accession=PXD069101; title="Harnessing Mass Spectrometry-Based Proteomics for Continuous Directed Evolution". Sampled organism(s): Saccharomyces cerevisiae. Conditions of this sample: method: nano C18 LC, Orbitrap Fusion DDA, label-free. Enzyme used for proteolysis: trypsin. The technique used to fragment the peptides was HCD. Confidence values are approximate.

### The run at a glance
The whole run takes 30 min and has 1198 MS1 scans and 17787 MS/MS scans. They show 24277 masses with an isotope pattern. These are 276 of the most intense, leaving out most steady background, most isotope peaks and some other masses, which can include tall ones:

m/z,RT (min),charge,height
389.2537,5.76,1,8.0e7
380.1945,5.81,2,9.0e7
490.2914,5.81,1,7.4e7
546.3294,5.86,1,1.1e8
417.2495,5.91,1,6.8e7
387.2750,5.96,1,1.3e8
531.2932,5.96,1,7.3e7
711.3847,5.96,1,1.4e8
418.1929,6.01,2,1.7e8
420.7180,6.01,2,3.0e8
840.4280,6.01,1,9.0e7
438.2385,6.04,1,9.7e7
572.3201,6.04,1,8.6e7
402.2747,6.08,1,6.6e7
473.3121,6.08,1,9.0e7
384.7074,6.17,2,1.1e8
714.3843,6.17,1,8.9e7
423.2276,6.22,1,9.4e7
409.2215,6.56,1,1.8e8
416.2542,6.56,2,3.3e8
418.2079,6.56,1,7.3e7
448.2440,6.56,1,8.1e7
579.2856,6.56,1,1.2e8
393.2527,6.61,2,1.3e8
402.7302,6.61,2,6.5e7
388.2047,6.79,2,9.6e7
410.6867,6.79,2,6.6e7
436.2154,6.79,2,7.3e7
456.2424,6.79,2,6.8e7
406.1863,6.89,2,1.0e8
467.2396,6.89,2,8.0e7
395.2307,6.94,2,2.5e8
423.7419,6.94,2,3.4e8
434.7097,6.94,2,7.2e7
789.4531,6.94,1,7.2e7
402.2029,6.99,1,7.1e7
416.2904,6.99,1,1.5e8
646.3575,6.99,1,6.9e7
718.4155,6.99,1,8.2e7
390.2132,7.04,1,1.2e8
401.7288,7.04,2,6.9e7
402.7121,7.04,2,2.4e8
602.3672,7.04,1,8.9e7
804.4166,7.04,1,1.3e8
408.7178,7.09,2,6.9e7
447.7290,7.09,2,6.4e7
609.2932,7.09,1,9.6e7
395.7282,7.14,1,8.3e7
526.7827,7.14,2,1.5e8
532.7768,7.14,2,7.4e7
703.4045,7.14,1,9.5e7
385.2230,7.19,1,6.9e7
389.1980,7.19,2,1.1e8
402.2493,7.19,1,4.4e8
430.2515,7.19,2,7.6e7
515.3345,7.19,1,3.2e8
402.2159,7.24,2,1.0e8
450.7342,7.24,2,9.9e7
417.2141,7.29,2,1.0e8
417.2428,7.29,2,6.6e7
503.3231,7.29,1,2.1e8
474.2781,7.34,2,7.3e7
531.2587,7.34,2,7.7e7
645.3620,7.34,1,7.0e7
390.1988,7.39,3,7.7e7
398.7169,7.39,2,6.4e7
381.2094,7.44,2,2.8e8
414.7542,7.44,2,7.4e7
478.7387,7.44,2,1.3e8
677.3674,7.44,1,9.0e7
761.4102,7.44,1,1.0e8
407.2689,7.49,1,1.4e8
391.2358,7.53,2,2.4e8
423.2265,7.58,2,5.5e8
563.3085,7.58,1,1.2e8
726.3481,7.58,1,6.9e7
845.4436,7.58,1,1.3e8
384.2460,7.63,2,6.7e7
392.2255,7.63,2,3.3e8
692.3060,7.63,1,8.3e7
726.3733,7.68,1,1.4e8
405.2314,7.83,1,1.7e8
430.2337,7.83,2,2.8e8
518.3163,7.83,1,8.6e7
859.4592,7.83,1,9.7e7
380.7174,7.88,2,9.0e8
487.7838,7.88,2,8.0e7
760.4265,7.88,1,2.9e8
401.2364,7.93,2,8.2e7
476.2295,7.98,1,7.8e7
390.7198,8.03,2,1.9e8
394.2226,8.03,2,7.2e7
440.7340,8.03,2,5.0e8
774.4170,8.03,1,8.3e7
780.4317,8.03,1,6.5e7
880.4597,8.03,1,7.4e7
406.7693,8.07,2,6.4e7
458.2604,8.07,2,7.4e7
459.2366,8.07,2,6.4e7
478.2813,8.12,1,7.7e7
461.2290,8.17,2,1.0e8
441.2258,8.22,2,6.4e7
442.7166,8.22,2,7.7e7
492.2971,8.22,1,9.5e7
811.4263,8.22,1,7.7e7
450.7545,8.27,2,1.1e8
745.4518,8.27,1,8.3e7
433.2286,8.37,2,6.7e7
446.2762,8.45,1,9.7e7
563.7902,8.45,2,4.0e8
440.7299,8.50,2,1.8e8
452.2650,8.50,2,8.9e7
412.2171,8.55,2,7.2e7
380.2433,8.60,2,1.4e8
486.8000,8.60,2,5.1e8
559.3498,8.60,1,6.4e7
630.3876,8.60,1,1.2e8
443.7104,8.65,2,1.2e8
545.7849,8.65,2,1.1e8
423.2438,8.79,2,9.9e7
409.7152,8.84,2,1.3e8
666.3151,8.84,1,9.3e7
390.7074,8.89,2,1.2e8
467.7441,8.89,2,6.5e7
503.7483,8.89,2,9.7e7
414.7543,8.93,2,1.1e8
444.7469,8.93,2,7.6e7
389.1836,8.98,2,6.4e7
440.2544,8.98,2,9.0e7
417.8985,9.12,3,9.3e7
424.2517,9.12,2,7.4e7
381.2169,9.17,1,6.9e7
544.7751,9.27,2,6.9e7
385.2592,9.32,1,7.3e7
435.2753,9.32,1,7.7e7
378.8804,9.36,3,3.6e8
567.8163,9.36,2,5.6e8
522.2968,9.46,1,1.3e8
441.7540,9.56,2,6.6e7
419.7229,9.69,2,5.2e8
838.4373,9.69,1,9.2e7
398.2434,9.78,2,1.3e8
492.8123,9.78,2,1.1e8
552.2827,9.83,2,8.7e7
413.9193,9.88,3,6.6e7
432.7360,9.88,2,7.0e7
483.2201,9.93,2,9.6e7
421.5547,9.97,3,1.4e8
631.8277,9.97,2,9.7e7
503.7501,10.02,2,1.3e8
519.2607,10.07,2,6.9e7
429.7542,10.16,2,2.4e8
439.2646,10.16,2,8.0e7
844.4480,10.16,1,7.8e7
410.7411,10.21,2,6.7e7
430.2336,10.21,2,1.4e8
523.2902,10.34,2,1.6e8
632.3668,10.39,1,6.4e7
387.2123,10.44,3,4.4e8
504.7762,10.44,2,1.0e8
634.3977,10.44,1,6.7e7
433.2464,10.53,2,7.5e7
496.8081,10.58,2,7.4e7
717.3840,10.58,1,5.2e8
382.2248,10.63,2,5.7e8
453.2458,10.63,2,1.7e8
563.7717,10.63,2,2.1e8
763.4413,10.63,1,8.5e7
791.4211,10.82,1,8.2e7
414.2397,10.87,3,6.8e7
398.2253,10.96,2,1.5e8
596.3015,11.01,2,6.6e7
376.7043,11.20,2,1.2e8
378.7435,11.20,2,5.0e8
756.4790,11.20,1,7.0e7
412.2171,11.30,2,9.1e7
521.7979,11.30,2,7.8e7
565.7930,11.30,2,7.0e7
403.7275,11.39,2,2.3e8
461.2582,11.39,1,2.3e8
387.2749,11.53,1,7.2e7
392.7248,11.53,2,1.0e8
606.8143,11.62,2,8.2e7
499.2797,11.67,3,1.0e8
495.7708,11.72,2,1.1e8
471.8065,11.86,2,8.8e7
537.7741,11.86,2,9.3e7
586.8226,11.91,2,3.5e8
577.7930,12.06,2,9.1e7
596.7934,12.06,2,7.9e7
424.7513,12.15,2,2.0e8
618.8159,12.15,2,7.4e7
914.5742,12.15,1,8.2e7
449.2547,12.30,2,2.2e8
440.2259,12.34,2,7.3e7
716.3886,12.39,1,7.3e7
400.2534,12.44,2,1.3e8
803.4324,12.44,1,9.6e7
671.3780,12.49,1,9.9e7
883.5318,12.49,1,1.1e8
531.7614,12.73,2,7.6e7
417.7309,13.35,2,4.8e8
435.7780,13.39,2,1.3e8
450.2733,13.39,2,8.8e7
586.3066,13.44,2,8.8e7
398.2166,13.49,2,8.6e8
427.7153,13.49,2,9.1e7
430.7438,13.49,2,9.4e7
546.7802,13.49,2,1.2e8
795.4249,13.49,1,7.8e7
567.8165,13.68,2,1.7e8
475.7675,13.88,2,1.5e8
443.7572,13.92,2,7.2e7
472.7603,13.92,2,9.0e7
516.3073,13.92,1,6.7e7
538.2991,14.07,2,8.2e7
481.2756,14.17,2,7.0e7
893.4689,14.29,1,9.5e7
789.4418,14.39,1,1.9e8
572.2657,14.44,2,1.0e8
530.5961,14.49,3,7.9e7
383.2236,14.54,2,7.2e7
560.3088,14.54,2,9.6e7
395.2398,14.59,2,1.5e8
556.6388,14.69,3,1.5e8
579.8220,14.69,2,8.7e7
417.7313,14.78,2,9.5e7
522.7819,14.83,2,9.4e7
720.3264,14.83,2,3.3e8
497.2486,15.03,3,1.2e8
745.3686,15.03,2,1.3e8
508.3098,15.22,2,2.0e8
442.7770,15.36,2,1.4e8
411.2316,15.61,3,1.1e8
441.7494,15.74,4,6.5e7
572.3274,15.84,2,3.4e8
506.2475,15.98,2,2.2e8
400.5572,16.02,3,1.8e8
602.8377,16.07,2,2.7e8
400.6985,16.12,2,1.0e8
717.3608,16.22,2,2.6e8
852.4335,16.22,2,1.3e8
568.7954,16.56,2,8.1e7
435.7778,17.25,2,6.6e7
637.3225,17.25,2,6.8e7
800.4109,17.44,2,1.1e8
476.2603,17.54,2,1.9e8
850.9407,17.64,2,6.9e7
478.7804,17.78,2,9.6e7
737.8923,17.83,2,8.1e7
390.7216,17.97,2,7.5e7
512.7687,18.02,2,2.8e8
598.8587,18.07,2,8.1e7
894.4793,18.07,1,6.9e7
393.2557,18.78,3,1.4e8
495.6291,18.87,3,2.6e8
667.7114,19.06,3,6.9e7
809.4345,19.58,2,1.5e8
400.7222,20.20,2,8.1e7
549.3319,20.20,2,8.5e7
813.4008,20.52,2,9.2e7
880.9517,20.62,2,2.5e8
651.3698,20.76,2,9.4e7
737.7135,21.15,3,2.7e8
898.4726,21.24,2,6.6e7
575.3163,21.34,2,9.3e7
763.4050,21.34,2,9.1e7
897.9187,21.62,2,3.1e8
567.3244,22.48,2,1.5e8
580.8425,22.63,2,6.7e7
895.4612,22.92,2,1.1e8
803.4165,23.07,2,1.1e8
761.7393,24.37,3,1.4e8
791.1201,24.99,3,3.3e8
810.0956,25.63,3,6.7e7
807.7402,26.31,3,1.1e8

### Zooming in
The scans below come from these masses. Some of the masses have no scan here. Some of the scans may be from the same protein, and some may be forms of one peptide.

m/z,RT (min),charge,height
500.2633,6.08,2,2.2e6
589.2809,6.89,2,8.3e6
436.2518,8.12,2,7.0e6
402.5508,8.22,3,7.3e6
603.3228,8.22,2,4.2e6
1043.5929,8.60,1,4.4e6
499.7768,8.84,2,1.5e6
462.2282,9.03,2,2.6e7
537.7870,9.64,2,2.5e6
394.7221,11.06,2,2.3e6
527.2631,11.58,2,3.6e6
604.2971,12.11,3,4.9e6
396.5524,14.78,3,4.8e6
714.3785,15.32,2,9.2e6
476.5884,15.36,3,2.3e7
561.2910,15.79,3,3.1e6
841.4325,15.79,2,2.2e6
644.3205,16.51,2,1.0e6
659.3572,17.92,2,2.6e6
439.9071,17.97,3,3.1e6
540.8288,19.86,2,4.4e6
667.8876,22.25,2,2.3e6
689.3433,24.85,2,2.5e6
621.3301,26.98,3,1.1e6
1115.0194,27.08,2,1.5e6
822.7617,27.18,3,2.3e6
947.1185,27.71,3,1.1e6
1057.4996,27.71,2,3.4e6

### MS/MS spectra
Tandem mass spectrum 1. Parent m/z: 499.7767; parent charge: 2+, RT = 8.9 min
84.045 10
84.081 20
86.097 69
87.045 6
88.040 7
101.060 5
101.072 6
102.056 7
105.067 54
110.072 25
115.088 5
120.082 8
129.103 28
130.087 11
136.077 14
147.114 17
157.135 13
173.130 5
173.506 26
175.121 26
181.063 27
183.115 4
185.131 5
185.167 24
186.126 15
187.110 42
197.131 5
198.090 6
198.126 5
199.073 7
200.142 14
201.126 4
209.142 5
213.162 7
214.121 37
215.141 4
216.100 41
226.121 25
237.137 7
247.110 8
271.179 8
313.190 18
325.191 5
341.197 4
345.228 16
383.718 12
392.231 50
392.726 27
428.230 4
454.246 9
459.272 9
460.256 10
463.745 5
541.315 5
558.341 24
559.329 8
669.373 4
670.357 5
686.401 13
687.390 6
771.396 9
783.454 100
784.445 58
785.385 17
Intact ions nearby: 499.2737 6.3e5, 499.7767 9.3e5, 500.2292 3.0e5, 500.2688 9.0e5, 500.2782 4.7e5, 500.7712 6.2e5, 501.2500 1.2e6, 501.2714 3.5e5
Top candidate: SQPQVNGIR
Assignment confidence: 0.99
Fragment assignments:
ion	m/z
immonium Q-NH3	84.045
immonium L/I	86.097
immonium Q	101.072
y1+	175.121
b2-H2O+	198.090
b2-NH3+	199.073
b2+	216.100
y2-NH3+	271.179
int(PQV)	325.191
y3+	345.228
y7-NH3++	383.718
y7++	392.231
y4+	459.272
y5-NH3+	541.315
y5+	558.341
y6-NH3+	669.373
y6+	686.401
y7+	783.454

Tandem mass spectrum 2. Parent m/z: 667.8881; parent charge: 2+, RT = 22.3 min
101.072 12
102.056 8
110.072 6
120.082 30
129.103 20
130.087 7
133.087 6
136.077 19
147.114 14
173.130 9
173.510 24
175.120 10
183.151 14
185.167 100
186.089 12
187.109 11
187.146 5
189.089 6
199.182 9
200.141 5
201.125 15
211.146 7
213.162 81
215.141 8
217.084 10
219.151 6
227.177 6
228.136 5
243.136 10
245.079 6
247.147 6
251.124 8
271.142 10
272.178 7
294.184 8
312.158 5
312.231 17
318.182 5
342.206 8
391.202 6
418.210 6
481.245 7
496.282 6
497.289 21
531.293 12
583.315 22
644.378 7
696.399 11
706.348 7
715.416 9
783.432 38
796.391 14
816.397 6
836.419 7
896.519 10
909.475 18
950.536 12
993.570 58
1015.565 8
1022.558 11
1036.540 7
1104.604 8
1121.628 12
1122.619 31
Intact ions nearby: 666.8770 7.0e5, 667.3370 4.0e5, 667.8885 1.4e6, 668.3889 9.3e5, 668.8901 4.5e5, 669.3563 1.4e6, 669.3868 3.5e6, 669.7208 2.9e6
Top candidate: VIEPISLSTTFK
Assignment confidence: 0.99
Fragment assignments:
ion	m/z
immonium E	102.056
immonium F	120.082
y1-H2O+	129.103
y1-NH3+	130.087
y1+	147.114
int(IS-CO)	173.130
int(PI-CO)	183.151
a2+	185.167
int(ST)	189.089
int(IS)	201.125
int(PI)	211.146
b2+	213.162
int(IE-CO)	215.141
int(IE)	243.136
y2+	294.184
b3+	342.206
y4+	496.282
y9++	497.289
y5+	583.315
y6+	696.399
y7+	783.432
y8+	896.519
y9+	993.570
y10-H2O+	1104.604
y10+	1122.619

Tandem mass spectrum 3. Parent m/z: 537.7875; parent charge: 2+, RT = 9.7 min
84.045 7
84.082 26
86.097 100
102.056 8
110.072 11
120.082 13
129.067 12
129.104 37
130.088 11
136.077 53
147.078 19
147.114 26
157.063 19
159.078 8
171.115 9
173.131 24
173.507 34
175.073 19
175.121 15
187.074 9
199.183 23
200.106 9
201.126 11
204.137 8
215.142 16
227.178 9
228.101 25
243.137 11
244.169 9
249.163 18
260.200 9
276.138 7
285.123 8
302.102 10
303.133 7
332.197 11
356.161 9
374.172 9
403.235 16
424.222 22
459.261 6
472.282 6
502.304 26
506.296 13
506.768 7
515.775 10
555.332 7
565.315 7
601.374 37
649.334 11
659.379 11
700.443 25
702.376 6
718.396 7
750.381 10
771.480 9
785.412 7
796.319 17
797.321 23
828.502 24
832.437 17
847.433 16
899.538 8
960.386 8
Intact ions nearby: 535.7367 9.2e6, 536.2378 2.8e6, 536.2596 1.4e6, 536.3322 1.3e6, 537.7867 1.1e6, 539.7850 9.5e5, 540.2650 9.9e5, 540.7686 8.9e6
Top candidate: LENYAHSLK
Assignment confidence: 0.99
Fragment assignments:
ion	m/z
immonium E-H2O	84.045
immonium K-NH3	84.082
immonium L/I	86.097
immonium E	102.056
immonium H	110.072
y1-H2O+	129.104
y1-NH3+	130.088
immonium Y	136.077
y1+	147.114
a2+	215.142
b2+	243.137
y2+	260.200
b6-NH3++	356.161
y5+	555.332
y6+	718.396
y7+	832.437

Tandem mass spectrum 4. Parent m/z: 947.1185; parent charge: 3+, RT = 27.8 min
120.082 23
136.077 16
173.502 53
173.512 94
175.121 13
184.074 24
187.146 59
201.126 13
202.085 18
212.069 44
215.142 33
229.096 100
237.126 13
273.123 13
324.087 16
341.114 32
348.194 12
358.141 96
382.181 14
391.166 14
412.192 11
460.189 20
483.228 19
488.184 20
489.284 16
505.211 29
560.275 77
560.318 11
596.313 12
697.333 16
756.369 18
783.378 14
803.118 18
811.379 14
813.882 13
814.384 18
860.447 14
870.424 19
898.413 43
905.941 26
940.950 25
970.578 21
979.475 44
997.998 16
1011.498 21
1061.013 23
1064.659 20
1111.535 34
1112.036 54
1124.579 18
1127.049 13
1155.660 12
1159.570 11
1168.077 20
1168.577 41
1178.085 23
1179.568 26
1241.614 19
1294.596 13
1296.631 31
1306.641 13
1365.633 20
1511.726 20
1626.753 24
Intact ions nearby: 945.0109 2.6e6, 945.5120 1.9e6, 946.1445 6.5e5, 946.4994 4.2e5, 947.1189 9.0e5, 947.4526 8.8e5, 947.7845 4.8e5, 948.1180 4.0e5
Top candidate: NNEFLTYFAIDSQGDLLSNHPDNSK
Assignment confidence: 0.99
Fragment assignments:
ion	m/z
immonium F	120.082
immonium Y	136.077
int(SN-H2O)	184.074
int(LT-CO)	187.146
int(LS)	201.126
int(SN)	202.085
b2-NH3+	212.069
int(LT)	215.142
b2+	229.096
int(SQG)	273.123
b3-NH3+	341.114
y3+	348.194
b3+	358.141
int(YFA)	382.181
int(NEF)	391.166
int(TYF)	412.192
int(TYFA)	483.228
b4-NH3+	488.184
b4+	505.211
y5+	560.275
y6+	697.333
y14++	756.369
y7+	811.379
y15++	813.882
y15++ isotope	814.384
y16++	870.424
y8+	898.413
y17++	905.941
y18++	979.475
y9+	1011.498
y19++	1061.013
y20++	1111.535
y20++ isotope	1112.036
y10+	1124.579
y21-NH3++	1159.570
y21++	1168.077
y21++ isotope	1168.577
y22++	1241.614
b23-H2O++	1294.596
y12+	1296.631
y14+	1511.726
y15+	1626.753

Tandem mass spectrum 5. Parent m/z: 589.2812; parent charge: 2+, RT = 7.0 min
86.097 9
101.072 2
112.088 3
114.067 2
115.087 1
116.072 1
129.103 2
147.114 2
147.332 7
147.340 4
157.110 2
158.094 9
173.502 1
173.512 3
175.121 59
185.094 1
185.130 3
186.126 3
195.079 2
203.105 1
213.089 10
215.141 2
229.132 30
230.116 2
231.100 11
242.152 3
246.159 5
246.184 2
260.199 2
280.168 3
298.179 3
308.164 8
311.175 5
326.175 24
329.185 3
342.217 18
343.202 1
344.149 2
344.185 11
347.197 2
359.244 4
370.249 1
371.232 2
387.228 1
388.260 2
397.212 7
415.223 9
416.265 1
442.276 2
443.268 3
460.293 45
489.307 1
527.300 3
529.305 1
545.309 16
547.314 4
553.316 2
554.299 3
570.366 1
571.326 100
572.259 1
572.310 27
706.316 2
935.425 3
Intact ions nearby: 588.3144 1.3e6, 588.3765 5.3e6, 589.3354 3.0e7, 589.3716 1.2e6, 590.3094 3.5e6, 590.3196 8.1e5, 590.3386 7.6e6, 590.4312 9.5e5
Top candidate: unknown

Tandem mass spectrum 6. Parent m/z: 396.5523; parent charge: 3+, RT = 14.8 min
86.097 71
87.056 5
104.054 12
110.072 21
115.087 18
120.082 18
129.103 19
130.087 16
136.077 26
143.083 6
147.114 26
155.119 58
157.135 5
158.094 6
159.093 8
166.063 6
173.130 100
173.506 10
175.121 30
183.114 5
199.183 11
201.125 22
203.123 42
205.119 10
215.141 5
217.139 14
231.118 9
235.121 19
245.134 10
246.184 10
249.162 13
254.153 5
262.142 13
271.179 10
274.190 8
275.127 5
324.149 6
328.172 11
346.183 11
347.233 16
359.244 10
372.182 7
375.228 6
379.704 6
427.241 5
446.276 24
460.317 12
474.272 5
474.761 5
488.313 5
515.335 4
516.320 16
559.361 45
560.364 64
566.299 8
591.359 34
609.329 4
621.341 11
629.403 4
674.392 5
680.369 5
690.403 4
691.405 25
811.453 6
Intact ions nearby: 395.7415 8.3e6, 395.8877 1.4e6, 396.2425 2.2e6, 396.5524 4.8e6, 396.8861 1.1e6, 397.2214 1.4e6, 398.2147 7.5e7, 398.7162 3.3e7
Top candidate: AAPHHWLLDK
Assignment confidence: 0.99
Fragment assignments:
ion	m/z
immonium L/I	86.097
immonium H	110.072
a2+	115.087
y1-H2O+	129.103
y1-NH3+	130.087
b2+	143.083
y1+	147.114
immonium W	159.093
y2+	262.142
y3+	375.228
y7++	474.761
y4+	488.313
y5+	674.392
y6+	811.453

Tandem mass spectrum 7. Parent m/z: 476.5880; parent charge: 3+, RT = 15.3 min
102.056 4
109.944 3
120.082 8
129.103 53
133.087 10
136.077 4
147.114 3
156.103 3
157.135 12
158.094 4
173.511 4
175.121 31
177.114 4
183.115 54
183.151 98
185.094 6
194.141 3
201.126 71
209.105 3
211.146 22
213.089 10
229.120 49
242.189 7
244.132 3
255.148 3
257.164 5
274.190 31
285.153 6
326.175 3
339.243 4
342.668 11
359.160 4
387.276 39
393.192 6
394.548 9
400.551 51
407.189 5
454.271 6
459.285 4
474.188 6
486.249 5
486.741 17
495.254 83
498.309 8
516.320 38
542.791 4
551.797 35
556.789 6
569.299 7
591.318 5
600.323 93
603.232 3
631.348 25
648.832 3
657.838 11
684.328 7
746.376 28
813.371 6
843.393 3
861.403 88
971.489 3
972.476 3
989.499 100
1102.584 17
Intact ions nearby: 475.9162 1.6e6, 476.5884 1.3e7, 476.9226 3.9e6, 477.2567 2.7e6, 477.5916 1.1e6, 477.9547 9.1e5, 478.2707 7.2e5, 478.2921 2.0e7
Top candidate: LDPIKDDDELVR
Assignment confidence: 0.99
Fragment assignments:
ion	m/z
immonium E	102.056
y1-NH3+	158.094
y1+	175.121
int(PI-CO)	183.151
int(DP-CO)	185.094
y3++	194.141
a2+	201.126
int(PI)	211.146
int(DP)	213.089
b2+	229.120
int(IK)	242.189
int(KD)	244.132
y2-NH3+	257.164
y2+	274.190
b3+	326.175
int(PIK)	339.243
int(KDD)	359.160
y3+	387.276
y10+++	400.551
int(DPIK)	454.271
int(KDDD)	474.188
y8-H2O++	486.249
y8-NH3++	486.741
y8++	495.254
y4-H2O+	498.309
y4+	516.320
y9-H2O++	542.791
y9++	551.797
int(PIKDD)	569.299
y10-H2O++	591.318
y10++	600.323
y5+	631.348
y11-H2O++	648.832
y11++	657.838
int(PIKDDD)	684.328
y6+	746.376
y7-H2O+	843.393
y7+	861.403
y8-H2O+	971.489
y8-NH3+	972.476
y8+	989.499
y9+	1102.584

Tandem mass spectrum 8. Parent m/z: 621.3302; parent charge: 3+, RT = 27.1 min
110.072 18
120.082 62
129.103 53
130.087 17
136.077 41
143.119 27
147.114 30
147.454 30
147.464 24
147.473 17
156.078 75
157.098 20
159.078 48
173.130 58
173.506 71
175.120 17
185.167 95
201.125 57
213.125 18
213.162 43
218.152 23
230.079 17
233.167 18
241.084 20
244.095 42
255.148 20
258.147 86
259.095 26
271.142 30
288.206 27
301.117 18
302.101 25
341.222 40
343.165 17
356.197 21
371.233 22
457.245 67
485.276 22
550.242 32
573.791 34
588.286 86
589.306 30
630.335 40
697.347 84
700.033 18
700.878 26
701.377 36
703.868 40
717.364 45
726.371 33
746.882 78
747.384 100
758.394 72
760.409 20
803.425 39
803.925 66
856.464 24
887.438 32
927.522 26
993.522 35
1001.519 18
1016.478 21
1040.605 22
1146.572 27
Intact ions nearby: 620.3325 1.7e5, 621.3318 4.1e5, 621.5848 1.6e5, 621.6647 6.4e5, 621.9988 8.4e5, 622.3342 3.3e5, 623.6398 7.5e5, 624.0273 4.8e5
Top candidate: GDAVLFLGSLYHAASANR
Assignment confidence: 0.90
Fragment assignments:
ion	m/z
immonium H	110.072
immonium F	120.082
immonium Y	136.077
y1+	175.120
b3+	244.095
b4+	343.165
y11++	573.791
y6+	589.306
y12++	630.335
y13++	703.868
y7+	726.371
y14++	760.409
y11+	1146.572

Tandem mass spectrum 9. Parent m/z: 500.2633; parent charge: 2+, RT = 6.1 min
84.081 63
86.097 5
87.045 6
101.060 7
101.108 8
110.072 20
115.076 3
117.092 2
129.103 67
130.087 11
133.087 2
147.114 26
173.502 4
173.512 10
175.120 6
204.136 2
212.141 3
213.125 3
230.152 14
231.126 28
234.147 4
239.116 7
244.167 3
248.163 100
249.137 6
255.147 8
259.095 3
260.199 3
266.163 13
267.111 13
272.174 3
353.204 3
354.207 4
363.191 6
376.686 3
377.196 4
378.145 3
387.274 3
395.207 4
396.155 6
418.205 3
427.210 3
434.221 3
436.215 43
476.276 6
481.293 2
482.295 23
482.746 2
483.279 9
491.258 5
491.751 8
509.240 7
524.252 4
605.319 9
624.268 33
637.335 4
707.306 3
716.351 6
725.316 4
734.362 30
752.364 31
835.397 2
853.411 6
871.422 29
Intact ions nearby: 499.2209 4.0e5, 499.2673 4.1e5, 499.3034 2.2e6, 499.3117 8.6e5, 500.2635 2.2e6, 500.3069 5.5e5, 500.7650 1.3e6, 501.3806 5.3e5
Top candidate: KHEEIDTK
Assignment confidence: 0.99
Fragment assignments:
ion	m/z
immonium K-NH3	84.081
immonium L/I	86.097
a1+	101.108
immonium H	110.072
y1-H2O+	129.103
y1-NH3+	130.087
y1+	147.114
y2-H2O+	230.152
int(HE-CO)	239.116
y2+	248.163
b2-NH3+	249.137
int(EE)	259.095
b2+	266.163
int(HE)	267.111
y3+	363.191
b6++	376.686
b3-H2O+	377.196
int(HEE-H2O)	378.145
b3+	395.207
int(HEE)	396.155
b7-H2O++	418.205
b7++	427.210
y7++	436.215
y4+	476.276
parent-H2O++	491.258
parent-NH3++	491.751
int(HEEI)	509.240
b4+	524.252
y5+	605.319
b5+	637.335
y6-H2O+	716.351
y6+	734.362
b6+	752.364
b7-H2O+	835.397
b7+	853.411
y7+	871.422

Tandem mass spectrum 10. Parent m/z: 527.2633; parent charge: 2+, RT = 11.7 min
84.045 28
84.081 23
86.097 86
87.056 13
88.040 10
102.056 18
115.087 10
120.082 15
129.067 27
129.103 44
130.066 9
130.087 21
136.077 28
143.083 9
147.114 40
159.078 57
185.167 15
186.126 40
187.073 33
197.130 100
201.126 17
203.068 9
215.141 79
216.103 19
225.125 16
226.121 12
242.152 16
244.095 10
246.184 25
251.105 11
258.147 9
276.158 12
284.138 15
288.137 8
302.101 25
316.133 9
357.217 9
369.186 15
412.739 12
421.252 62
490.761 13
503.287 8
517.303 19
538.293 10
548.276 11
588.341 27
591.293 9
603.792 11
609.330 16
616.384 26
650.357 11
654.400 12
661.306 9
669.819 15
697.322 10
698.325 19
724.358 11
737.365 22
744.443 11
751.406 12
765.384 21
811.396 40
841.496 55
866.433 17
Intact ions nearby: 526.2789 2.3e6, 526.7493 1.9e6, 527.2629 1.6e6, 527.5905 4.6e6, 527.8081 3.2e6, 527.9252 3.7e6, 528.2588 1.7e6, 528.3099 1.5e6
Top candidate: EISDAYEVK
Assignment confidence: 0.99
Fragment assignments:
ion	m/z
immonium E-H2O	84.045
immonium K-NH3	84.081
immonium L/I	86.097
immonium D	88.040
a1+	102.056
y1-H2O+	129.103
y1-NH3+	130.087
immonium Y	136.077
y1+	147.114
a2+	215.141
b2-H2O+	225.125
y2+	246.184
y3-H2O+	357.217
y4+	538.293
y5+	609.330
y6+	724.358
y7+	811.396

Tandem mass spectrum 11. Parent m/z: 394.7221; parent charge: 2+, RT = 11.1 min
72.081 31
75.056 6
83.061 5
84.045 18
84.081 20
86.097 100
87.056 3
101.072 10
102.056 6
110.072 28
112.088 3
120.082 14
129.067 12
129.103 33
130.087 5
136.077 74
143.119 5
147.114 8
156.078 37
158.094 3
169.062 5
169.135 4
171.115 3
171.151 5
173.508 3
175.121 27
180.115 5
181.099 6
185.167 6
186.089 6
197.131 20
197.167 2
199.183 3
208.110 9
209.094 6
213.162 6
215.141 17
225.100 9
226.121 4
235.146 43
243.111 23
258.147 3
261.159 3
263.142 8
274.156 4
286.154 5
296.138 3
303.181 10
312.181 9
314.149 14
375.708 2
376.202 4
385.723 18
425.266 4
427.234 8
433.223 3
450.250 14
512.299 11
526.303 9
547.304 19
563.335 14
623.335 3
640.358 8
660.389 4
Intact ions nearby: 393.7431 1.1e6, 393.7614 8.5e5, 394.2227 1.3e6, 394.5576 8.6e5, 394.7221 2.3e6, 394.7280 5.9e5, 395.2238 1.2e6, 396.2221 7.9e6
Top candidate: YVVLASH
Assignment confidence: 0.98
Fragment assignments:
ion	m/z
immonium V	72.081
immonium L/I	86.097
immonium H	110.072
immonium Y	136.077
y1+	156.078
int(VL-CO)	185.167
int(VL)	213.162
y2-H2O+	225.100
a2+	235.146
y2+	243.111
b2+	263.142
y3-H2O+	296.138
y3+	314.149
y4+	427.234
y5+	526.303

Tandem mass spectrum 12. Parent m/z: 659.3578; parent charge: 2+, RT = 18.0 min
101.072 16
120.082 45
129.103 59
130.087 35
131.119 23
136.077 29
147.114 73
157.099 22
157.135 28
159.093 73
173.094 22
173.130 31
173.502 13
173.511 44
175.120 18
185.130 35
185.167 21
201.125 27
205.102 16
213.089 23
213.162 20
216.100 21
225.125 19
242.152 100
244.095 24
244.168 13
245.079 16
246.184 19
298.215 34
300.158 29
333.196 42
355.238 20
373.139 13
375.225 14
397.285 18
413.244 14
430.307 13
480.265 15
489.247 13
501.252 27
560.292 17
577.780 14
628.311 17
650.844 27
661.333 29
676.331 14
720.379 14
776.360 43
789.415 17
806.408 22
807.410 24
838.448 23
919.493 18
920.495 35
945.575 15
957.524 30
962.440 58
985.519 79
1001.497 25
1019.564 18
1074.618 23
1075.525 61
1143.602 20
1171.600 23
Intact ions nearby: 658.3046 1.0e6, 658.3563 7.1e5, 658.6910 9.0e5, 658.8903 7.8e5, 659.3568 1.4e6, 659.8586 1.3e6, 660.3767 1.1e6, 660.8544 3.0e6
Top candidate: NEEVRPIFWK
Assignment confidence: 0.99
Fragment assignments:
ion	m/z
immonium F	120.082
y1-H2O+	129.103
y1-NH3+	130.087
y1+	147.114
immonium W	159.093
a2+	216.100
b2+	244.095
y2+	333.196
b3+	373.139
y3+	480.265
b5+	628.311
parent-NH3++	650.844
b7+	838.448
y7+	945.575
a8+	957.524
b8+	985.519
y8+	1074.618
a9+	1143.602
b9+	1171.600
Probably co-isolated: LQLWDTAGQER, charge 2, m/z 658.84; its peaks: y1+ 175.120, b2+ 242.152, b3+ 355.238, y4+ 489.247, y6+ 661.333, y7+ 776.360, y8+ 962.440, y9+ 1075.525

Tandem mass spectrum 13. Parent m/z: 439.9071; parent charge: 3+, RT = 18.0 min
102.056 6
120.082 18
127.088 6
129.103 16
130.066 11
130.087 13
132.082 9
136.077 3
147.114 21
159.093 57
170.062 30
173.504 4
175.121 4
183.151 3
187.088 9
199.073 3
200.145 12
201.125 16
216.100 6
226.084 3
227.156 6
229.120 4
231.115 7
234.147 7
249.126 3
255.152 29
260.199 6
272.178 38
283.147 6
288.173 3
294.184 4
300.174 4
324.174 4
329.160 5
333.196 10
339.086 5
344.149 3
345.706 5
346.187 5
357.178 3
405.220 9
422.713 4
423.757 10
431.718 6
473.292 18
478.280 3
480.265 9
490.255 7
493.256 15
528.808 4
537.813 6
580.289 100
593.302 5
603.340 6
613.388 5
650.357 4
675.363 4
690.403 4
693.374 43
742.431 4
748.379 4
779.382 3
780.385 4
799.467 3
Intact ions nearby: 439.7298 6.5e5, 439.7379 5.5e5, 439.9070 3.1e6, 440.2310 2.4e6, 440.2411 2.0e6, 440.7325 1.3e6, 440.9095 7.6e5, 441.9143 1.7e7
Same neutral mass as scan 12, in a different charge state and at about the same time. Shared peaks include scan 12's y1+, y2+ and y3+.
Top candidate: NEEVRPIFWK
Assignment confidence: 0.99
Fragment assignments:
ion	m/z
immonium E	102.056
immonium F	120.082
y1-H2O+	129.103
y1-NH3+	130.087
y1+	147.114
immonium W	159.093
a2+	216.100
b2-H2O+	226.084
y2+	333.196
y5++	345.706
y6++	423.757
y7++	473.292
y3+	480.265
y8-H2O++	528.808
y8++	537.813
y5+	690.403
Probably co-isolated: WLSFNGR, charge 2, m/z 440.23; its peaks: y1+ 175.121, b2+ 300.174, y3+ 346.187, y4+ 493.256, y5+ 580.289, y6+ 693.374

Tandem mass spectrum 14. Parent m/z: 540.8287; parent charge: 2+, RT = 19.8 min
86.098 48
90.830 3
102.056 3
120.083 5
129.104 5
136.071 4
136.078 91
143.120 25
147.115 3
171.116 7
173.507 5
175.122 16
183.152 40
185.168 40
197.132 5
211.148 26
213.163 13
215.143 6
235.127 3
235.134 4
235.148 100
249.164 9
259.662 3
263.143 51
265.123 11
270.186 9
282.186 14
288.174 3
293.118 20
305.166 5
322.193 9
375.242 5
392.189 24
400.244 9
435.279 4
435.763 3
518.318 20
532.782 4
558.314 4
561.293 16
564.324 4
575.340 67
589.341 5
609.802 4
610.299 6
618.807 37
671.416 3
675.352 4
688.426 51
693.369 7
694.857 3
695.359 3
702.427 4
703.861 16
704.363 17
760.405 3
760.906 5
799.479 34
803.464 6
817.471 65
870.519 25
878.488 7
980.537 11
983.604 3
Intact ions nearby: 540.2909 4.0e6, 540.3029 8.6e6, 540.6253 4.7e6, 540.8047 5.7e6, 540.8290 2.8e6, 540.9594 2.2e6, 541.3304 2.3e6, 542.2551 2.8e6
Top candidate: PIAPLVDSLR
Assignment confidence: 0.99
Fragment assignments:
ion	m/z
immonium L/I	86.098
y1+	175.122
a2+	183.152
b2+	211.148
b3+	282.186
y3+	375.242
y7++	400.244
y8++	435.763
y5+	589.341
y6+	702.427
y7+	799.479
y8+	870.519
y9+	983.604

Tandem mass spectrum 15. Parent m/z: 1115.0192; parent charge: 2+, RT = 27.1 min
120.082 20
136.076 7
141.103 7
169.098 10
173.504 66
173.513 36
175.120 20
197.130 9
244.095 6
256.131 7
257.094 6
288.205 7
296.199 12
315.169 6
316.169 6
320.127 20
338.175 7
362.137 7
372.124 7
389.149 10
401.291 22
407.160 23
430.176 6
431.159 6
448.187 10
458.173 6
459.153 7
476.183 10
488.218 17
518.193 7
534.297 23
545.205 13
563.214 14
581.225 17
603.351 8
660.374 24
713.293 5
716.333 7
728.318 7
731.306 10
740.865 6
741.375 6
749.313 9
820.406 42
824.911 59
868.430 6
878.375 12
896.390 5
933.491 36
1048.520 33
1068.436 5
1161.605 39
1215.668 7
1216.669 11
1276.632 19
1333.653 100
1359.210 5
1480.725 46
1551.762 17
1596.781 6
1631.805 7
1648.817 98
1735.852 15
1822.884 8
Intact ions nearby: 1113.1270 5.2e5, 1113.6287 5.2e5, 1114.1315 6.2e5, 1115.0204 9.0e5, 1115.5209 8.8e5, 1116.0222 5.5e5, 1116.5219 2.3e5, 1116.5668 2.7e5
Top candidate: FGDSSSPAFGDLDLC(cam)GSDLIR
Assignment confidence: 0.99
Fragment assignments:
ion	m/z
immonium F	120.082
int(PA-CO)	141.103
int(PA)	169.098
y1+	175.120
int(SPA)	256.131
y2+	288.205
int(PAF)	316.169
b3+	320.127
b4-H2O+	389.149
y3+	401.291
b4+	407.160
b5-H2O+	476.183
int(PAFGD)	488.218
b6-H2O+	563.214
b6+	581.225
y5+	603.351
y6+	660.374
b8-H2O+	731.306
y13++	740.865
b8+	749.313
y7+	820.406
y15++	824.911
y16++	868.430
b9-H2O+	878.375
b9+	896.390
y8+	933.491
y9+	1048.520
b11+	1068.436
y10+	1161.605
y11+	1276.632
y12+	1333.653
y13+	1480.725
y14+	1551.762
y15+	1648.817
y16+	1735.852
y17+	1822.884

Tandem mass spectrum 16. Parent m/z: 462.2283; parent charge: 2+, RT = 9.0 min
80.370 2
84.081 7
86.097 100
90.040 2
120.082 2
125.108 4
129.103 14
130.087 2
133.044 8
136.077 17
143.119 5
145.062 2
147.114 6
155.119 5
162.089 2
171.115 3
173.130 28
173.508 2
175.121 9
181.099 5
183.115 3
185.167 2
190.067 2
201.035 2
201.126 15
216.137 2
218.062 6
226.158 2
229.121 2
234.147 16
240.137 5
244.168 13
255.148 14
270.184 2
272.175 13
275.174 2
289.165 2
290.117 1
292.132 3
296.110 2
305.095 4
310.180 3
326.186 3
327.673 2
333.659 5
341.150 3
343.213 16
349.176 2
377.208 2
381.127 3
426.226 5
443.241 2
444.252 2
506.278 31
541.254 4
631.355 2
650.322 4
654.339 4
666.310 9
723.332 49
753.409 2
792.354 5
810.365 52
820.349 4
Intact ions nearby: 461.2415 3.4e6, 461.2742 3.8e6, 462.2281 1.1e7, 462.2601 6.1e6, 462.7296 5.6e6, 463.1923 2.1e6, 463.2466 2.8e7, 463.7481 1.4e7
Top candidate: LSGC(cam)YAPR
Assignment confidence: 0.99
Fragment assignments:
ion	m/z
immonium L/I	86.097
immonium C(cam)	133.044
immonium Y	136.077
int(SG)	145.062
a2+	173.130
y1+	175.121
b2-H2O+	183.115
int(GC(cam)-CO)	190.067
b2+	201.126
int(GC(cam))	218.062
b3-H2O+	240.137
y2-NH3+	255.148
y2+	272.175
int(SGC(cam))	305.095
y3-NH3+	326.186
y5++	333.659
y3+	343.213
int(GC(cam)Y)	381.127
y4+	506.278
y5+	666.310
y6+	723.332
y7-H2O+	792.354
y7+	810.365

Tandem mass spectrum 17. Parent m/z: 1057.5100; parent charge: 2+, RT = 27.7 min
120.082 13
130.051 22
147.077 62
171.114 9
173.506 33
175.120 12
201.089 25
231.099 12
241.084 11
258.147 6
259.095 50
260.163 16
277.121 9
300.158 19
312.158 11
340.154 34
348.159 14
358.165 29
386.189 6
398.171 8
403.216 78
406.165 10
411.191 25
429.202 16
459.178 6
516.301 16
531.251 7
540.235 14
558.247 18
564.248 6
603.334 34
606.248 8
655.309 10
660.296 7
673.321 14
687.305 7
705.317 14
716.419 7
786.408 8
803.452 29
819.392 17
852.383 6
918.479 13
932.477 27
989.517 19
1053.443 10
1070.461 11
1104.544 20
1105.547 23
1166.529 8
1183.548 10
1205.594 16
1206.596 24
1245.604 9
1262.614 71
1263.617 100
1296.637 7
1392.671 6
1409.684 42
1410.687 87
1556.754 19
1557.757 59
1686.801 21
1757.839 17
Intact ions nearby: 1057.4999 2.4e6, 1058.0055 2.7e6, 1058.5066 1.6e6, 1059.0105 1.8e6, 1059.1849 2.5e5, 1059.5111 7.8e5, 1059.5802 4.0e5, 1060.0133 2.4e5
Top candidate: unidentified

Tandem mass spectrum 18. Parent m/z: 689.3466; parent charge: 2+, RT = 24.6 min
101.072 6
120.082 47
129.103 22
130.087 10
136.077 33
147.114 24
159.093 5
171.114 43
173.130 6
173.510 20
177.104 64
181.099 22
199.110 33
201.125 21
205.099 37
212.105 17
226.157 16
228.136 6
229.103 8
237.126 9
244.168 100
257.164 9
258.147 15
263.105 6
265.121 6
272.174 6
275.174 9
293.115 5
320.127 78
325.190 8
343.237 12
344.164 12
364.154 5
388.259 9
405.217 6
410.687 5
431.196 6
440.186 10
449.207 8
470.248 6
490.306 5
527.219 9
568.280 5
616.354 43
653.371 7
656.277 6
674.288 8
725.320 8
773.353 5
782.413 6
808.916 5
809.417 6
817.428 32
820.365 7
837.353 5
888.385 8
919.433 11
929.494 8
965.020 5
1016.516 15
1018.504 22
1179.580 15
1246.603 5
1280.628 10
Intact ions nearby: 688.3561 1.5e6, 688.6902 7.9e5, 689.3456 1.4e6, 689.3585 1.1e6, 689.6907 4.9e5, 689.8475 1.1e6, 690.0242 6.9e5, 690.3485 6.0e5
Top candidate: PTYSFEYFVPK
Assignment confidence: 0.99
Fragment assignments:
ion	m/z
immonium F	120.082
y1-H2O+	129.103
y1-NH3+	130.087
immonium Y	136.077
y1+	147.114
a2+	171.114
b2-H2O+	181.099
b2+	199.110
y2-H2O+	226.157
int(TY-CO)	237.126
y2+	244.168
int(TY)	265.121
int(EY)	293.115
y3+	343.237
b3-H2O+	344.164
int(SFE)	364.154
b4-H2O+	431.196
int(FEY)	440.186
b4+	449.207
y4+	490.306
int(YSFE)	527.219
y5+	653.371
b6+	725.320
y6+	782.413
b7+	888.385
y8+	1016.516
y9+	1179.580
y10+	1280.628

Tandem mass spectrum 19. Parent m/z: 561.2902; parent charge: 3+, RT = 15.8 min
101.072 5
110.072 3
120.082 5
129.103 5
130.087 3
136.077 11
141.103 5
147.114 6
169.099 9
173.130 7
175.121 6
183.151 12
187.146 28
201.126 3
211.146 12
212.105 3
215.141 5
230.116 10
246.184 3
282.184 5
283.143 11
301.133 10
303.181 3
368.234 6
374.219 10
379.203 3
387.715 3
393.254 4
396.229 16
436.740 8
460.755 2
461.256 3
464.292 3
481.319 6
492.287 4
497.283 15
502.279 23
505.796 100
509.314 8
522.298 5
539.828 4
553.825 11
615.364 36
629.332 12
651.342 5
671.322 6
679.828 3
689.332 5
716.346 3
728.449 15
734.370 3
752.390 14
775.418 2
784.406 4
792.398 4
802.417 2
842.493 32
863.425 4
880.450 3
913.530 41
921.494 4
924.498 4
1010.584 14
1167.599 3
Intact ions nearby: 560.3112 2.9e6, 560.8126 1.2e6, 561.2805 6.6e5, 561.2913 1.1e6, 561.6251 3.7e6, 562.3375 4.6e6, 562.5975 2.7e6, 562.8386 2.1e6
Top candidate: TIYHSSLQTEEFVK
Assignment confidence: 0.99
Fragment assignments:
ion	m/z
immonium Q	101.072
immonium H	110.072
immonium F	120.082
y1-H2O+	129.103
y1-NH3+	130.087
immonium Y	136.077
y1+	147.114
a2+	187.146
b2+	215.141
y2+	246.184
y3+	393.254
y4+	522.298
y5+	651.342
b6-H2O+	671.322
b6+	689.332
y12++	734.370
y6+	752.390
b7-H2O+	784.406
b7+	802.417
y7-NH3+	863.425
y7+	880.450
y10+	1167.599

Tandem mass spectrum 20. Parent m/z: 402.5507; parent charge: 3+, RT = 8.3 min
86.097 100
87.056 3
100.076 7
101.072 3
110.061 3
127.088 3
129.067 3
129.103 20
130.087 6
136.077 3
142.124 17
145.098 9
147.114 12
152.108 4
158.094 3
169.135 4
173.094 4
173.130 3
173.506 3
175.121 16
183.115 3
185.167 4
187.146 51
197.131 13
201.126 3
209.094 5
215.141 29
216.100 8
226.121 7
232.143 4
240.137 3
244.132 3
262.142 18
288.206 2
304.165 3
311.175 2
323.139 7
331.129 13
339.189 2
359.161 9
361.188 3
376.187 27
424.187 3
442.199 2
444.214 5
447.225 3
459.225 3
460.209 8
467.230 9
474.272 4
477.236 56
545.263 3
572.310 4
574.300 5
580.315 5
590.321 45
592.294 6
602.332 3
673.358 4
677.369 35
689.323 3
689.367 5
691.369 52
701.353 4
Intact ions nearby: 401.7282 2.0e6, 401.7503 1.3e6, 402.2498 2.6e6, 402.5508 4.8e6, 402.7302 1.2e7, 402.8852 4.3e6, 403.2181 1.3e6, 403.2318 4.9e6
Top candidate: ATNNKPLYER
Assignment confidence: 0.90
Fragment assignments:
ion	m/z
immonium L/I	86.097
immonium N	87.056
immonium Y	136.077
a2+	145.098
y1-NH3+	158.094
b2+	173.094
y1+	175.121
y2+	304.165
y5++	339.189
y3+	467.230
y4+	580.315
y5+	677.369

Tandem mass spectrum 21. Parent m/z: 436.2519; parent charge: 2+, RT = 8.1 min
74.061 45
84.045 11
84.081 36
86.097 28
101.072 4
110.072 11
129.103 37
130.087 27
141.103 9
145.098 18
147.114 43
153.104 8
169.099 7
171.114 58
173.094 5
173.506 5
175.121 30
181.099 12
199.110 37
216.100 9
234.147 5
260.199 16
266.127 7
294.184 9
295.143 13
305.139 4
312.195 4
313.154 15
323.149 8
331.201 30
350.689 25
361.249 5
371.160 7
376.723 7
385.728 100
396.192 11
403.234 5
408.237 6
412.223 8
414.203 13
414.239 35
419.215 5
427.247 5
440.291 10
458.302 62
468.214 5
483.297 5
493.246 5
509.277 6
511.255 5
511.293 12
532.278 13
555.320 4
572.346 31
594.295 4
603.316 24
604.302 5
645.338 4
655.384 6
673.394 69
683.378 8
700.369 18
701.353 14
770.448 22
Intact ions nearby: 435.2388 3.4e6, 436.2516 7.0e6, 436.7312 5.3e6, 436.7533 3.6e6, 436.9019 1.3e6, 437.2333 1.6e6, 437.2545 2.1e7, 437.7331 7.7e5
Top candidate: TPTNPTLK
Assignment confidence: 0.99
Fragment assignments:
ion	m/z
a1+	74.061
immonium K-NH3	84.081
immonium L/I	86.097
y1-H2O+	129.103
y1-NH3+	130.087
y1+	147.114
a2+	171.114
b2-H2O+	181.099
b2+	199.110
int(TN)	216.100
y2+	260.199
int(PTL-H2O)	294.184
int(PTN-H2O)	295.143
int(PTL)	312.195
int(PTN)	313.154
y3+	361.249
y7-H2O++	376.723
y7++	385.728
b4-H2O+	396.192
b4+	414.203
parent-H2O++	427.247
y4-H2O+	440.291
y4+	458.302
b5-H2O+	493.246
b5+	511.255
y5-NH3+	555.320
y5+	572.346
b6-H2O+	594.295
y6-H2O+	655.384
y6+	673.394
y7+	770.448

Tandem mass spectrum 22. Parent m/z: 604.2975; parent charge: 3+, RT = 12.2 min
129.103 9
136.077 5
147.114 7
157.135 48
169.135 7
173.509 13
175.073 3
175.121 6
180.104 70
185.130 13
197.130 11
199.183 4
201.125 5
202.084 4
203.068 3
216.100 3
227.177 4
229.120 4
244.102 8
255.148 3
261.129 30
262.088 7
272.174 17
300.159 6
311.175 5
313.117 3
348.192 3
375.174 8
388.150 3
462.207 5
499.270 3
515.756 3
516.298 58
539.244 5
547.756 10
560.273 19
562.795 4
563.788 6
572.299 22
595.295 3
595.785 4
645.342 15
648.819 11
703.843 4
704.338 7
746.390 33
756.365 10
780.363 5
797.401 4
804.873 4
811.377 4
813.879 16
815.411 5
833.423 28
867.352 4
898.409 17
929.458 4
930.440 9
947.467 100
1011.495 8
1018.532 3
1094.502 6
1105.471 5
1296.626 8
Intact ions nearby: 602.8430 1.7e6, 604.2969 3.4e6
Compared with scan 4, the neutral mass is about 1028.46 Da lighter. Shared peaks include scan 4's y3+, y5+, y7+, y8+, y9+, y12+, y14++ and y15++.
Top candidate: AIDSQGDLLSNHPDNSK
Assignment confidence: 0.99
Fragment assignments:
ion	m/z
y1-H2O+	129.103
y1+	147.114
a2+	157.135
b2+	185.130
b3+	300.159
y3+	348.192
int(DSQG)	388.150
y5+	560.273
y10++	562.795
y12++	648.819
y13-H2O++	703.843
y13-NH3++	704.338
y14++	756.365
b15-H2O++	780.363
y15-H2O++	804.873
y7+	811.377
y15++	813.879
y8+	898.409
y9+	1011.495
y12+	1296.626

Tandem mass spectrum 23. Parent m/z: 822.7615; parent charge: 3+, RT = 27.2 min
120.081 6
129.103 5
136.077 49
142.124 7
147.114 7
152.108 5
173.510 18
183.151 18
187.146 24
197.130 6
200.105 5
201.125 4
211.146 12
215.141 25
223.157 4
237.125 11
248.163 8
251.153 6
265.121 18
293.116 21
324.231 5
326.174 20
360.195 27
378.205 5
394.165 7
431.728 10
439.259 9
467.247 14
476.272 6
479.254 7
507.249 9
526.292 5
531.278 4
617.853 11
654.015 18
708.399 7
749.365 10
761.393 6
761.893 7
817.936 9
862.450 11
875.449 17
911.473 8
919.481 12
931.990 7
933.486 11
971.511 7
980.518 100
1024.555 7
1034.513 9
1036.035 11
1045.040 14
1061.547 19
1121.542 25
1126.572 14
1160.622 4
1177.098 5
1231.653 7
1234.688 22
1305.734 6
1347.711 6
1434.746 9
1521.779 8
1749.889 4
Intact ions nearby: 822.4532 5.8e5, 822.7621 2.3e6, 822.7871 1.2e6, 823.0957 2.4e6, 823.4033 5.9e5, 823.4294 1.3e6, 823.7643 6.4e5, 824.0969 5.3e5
Top candidate: LTYEPIDLSSILSDGEEKEVTK
Assignment confidence: 0.99
Fragment assignments:
ion	m/z
y1-H2O+	129.103
immonium Y	136.077
y1+	147.114
int(PI-CO)	183.151
a2+	187.146
b2-H2O+	197.130
int(LS)	201.125
int(PI)	211.146
b2+	215.141
int(TY-CO)	237.125
y2+	248.163
int(TY)	265.121
int(YE)	293.116
int(PID)	326.174
b3-H2O+	360.195
b3+	378.205
int(TYE)	394.165
y7++	431.728
int(PIDL)	439.259
y4+	476.272
a4+	479.254
b4+	507.249
int(PIDLS)	526.292
y14++	761.393
y14++ isotope	761.893
y15++	817.936
y16++	875.449
y8+	919.481
y17++	931.990
y18-H2O++	971.511
y18++	980.518
y9+	1034.513
y19-H2O++	1036.035
y19++	1045.040
y10+	1121.542
y20++	1126.572
y21++	1177.098
y12+	1347.711
y13+	1434.746
y14+	1521.779
y16+	1749.889

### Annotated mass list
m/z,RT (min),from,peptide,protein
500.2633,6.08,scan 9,KHEEIDTK,RPS10A (or a close relative)
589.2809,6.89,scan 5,unassigned,-
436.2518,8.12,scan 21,TPTNPTLK,CYS3
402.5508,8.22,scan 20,ATNNKPLYER,CYS3
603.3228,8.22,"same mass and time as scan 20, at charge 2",ATNNKPLYER,CYS3
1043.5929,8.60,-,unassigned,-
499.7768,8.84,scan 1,SQPQVNGIR,MET13
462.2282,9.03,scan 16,LSGC(cam)YAPR,RPS4B
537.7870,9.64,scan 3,LENYAHSLK,KAR2
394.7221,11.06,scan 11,YVVLASH,PGK1
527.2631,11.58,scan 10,EISDAYEVK,SCP160
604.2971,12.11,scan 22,AIDSQGDLLSNHPDNSK,MET13
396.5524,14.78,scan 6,AAPHHWLLDK,RPS4B
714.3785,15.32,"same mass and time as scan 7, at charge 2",LDPIKDDDELVR,MET13
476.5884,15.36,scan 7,LDPIKDDDELVR,MET13
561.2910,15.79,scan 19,TIYHSSLQTEEFVK,YHR112C
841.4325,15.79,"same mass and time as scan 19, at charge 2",TIYHSSLQTEEFVK,YHR112C
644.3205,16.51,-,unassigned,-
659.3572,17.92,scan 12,NEEVRPIFWK,MET13
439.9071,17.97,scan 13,NEEVRPIFWK,MET13
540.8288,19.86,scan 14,PIAPLVDSLR,ARO1
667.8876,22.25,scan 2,VIEPISLSTTFK,CYS3
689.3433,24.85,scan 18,PTYSFEYFVPK,MET13
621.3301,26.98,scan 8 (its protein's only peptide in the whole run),GDAVLFLGSLYHAASANR,YJR154W (rests on one peptide)
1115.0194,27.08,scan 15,FGDSSSPAFGDLDLC(cam)GSDLIR,MET13
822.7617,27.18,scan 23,LTYEPIDLSSILSDGEEKEVTK,SCP160
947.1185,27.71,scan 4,NNEFLTYFAIDSQGDLLSNHPDNSK,MET13
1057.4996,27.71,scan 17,unassigned,-

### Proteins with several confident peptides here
- Scans 1, 4, 7, 12, 13, 15, 18 and 22: 7 peptides of Methylenetetrahydrofolate reductase 2 (MET13, P53128). These scans cover residues 17-27, 245-256, 326-335, 358-378, 443-451 and 490-514 of its 600 residues.
- Scans 2, 20 and 21: 3 peptides of Cystathionine gamma-lyase (CYS3, P31373). These scans cover residues 26-37, 147-154 and 218-227 of its 394 residues.
- Scans 6 and 16: 2 peptides of Small ribosomal subunit protein eS4B (RPS4B, P0CX36). These scans cover residues 13-30 of its 261 residues.
- Scans 10 and 23: 2 peptides of Protein SCP160 (SCP160, P06105). These scans cover residues 202-210 and 1100-1121 of its 1222 residues.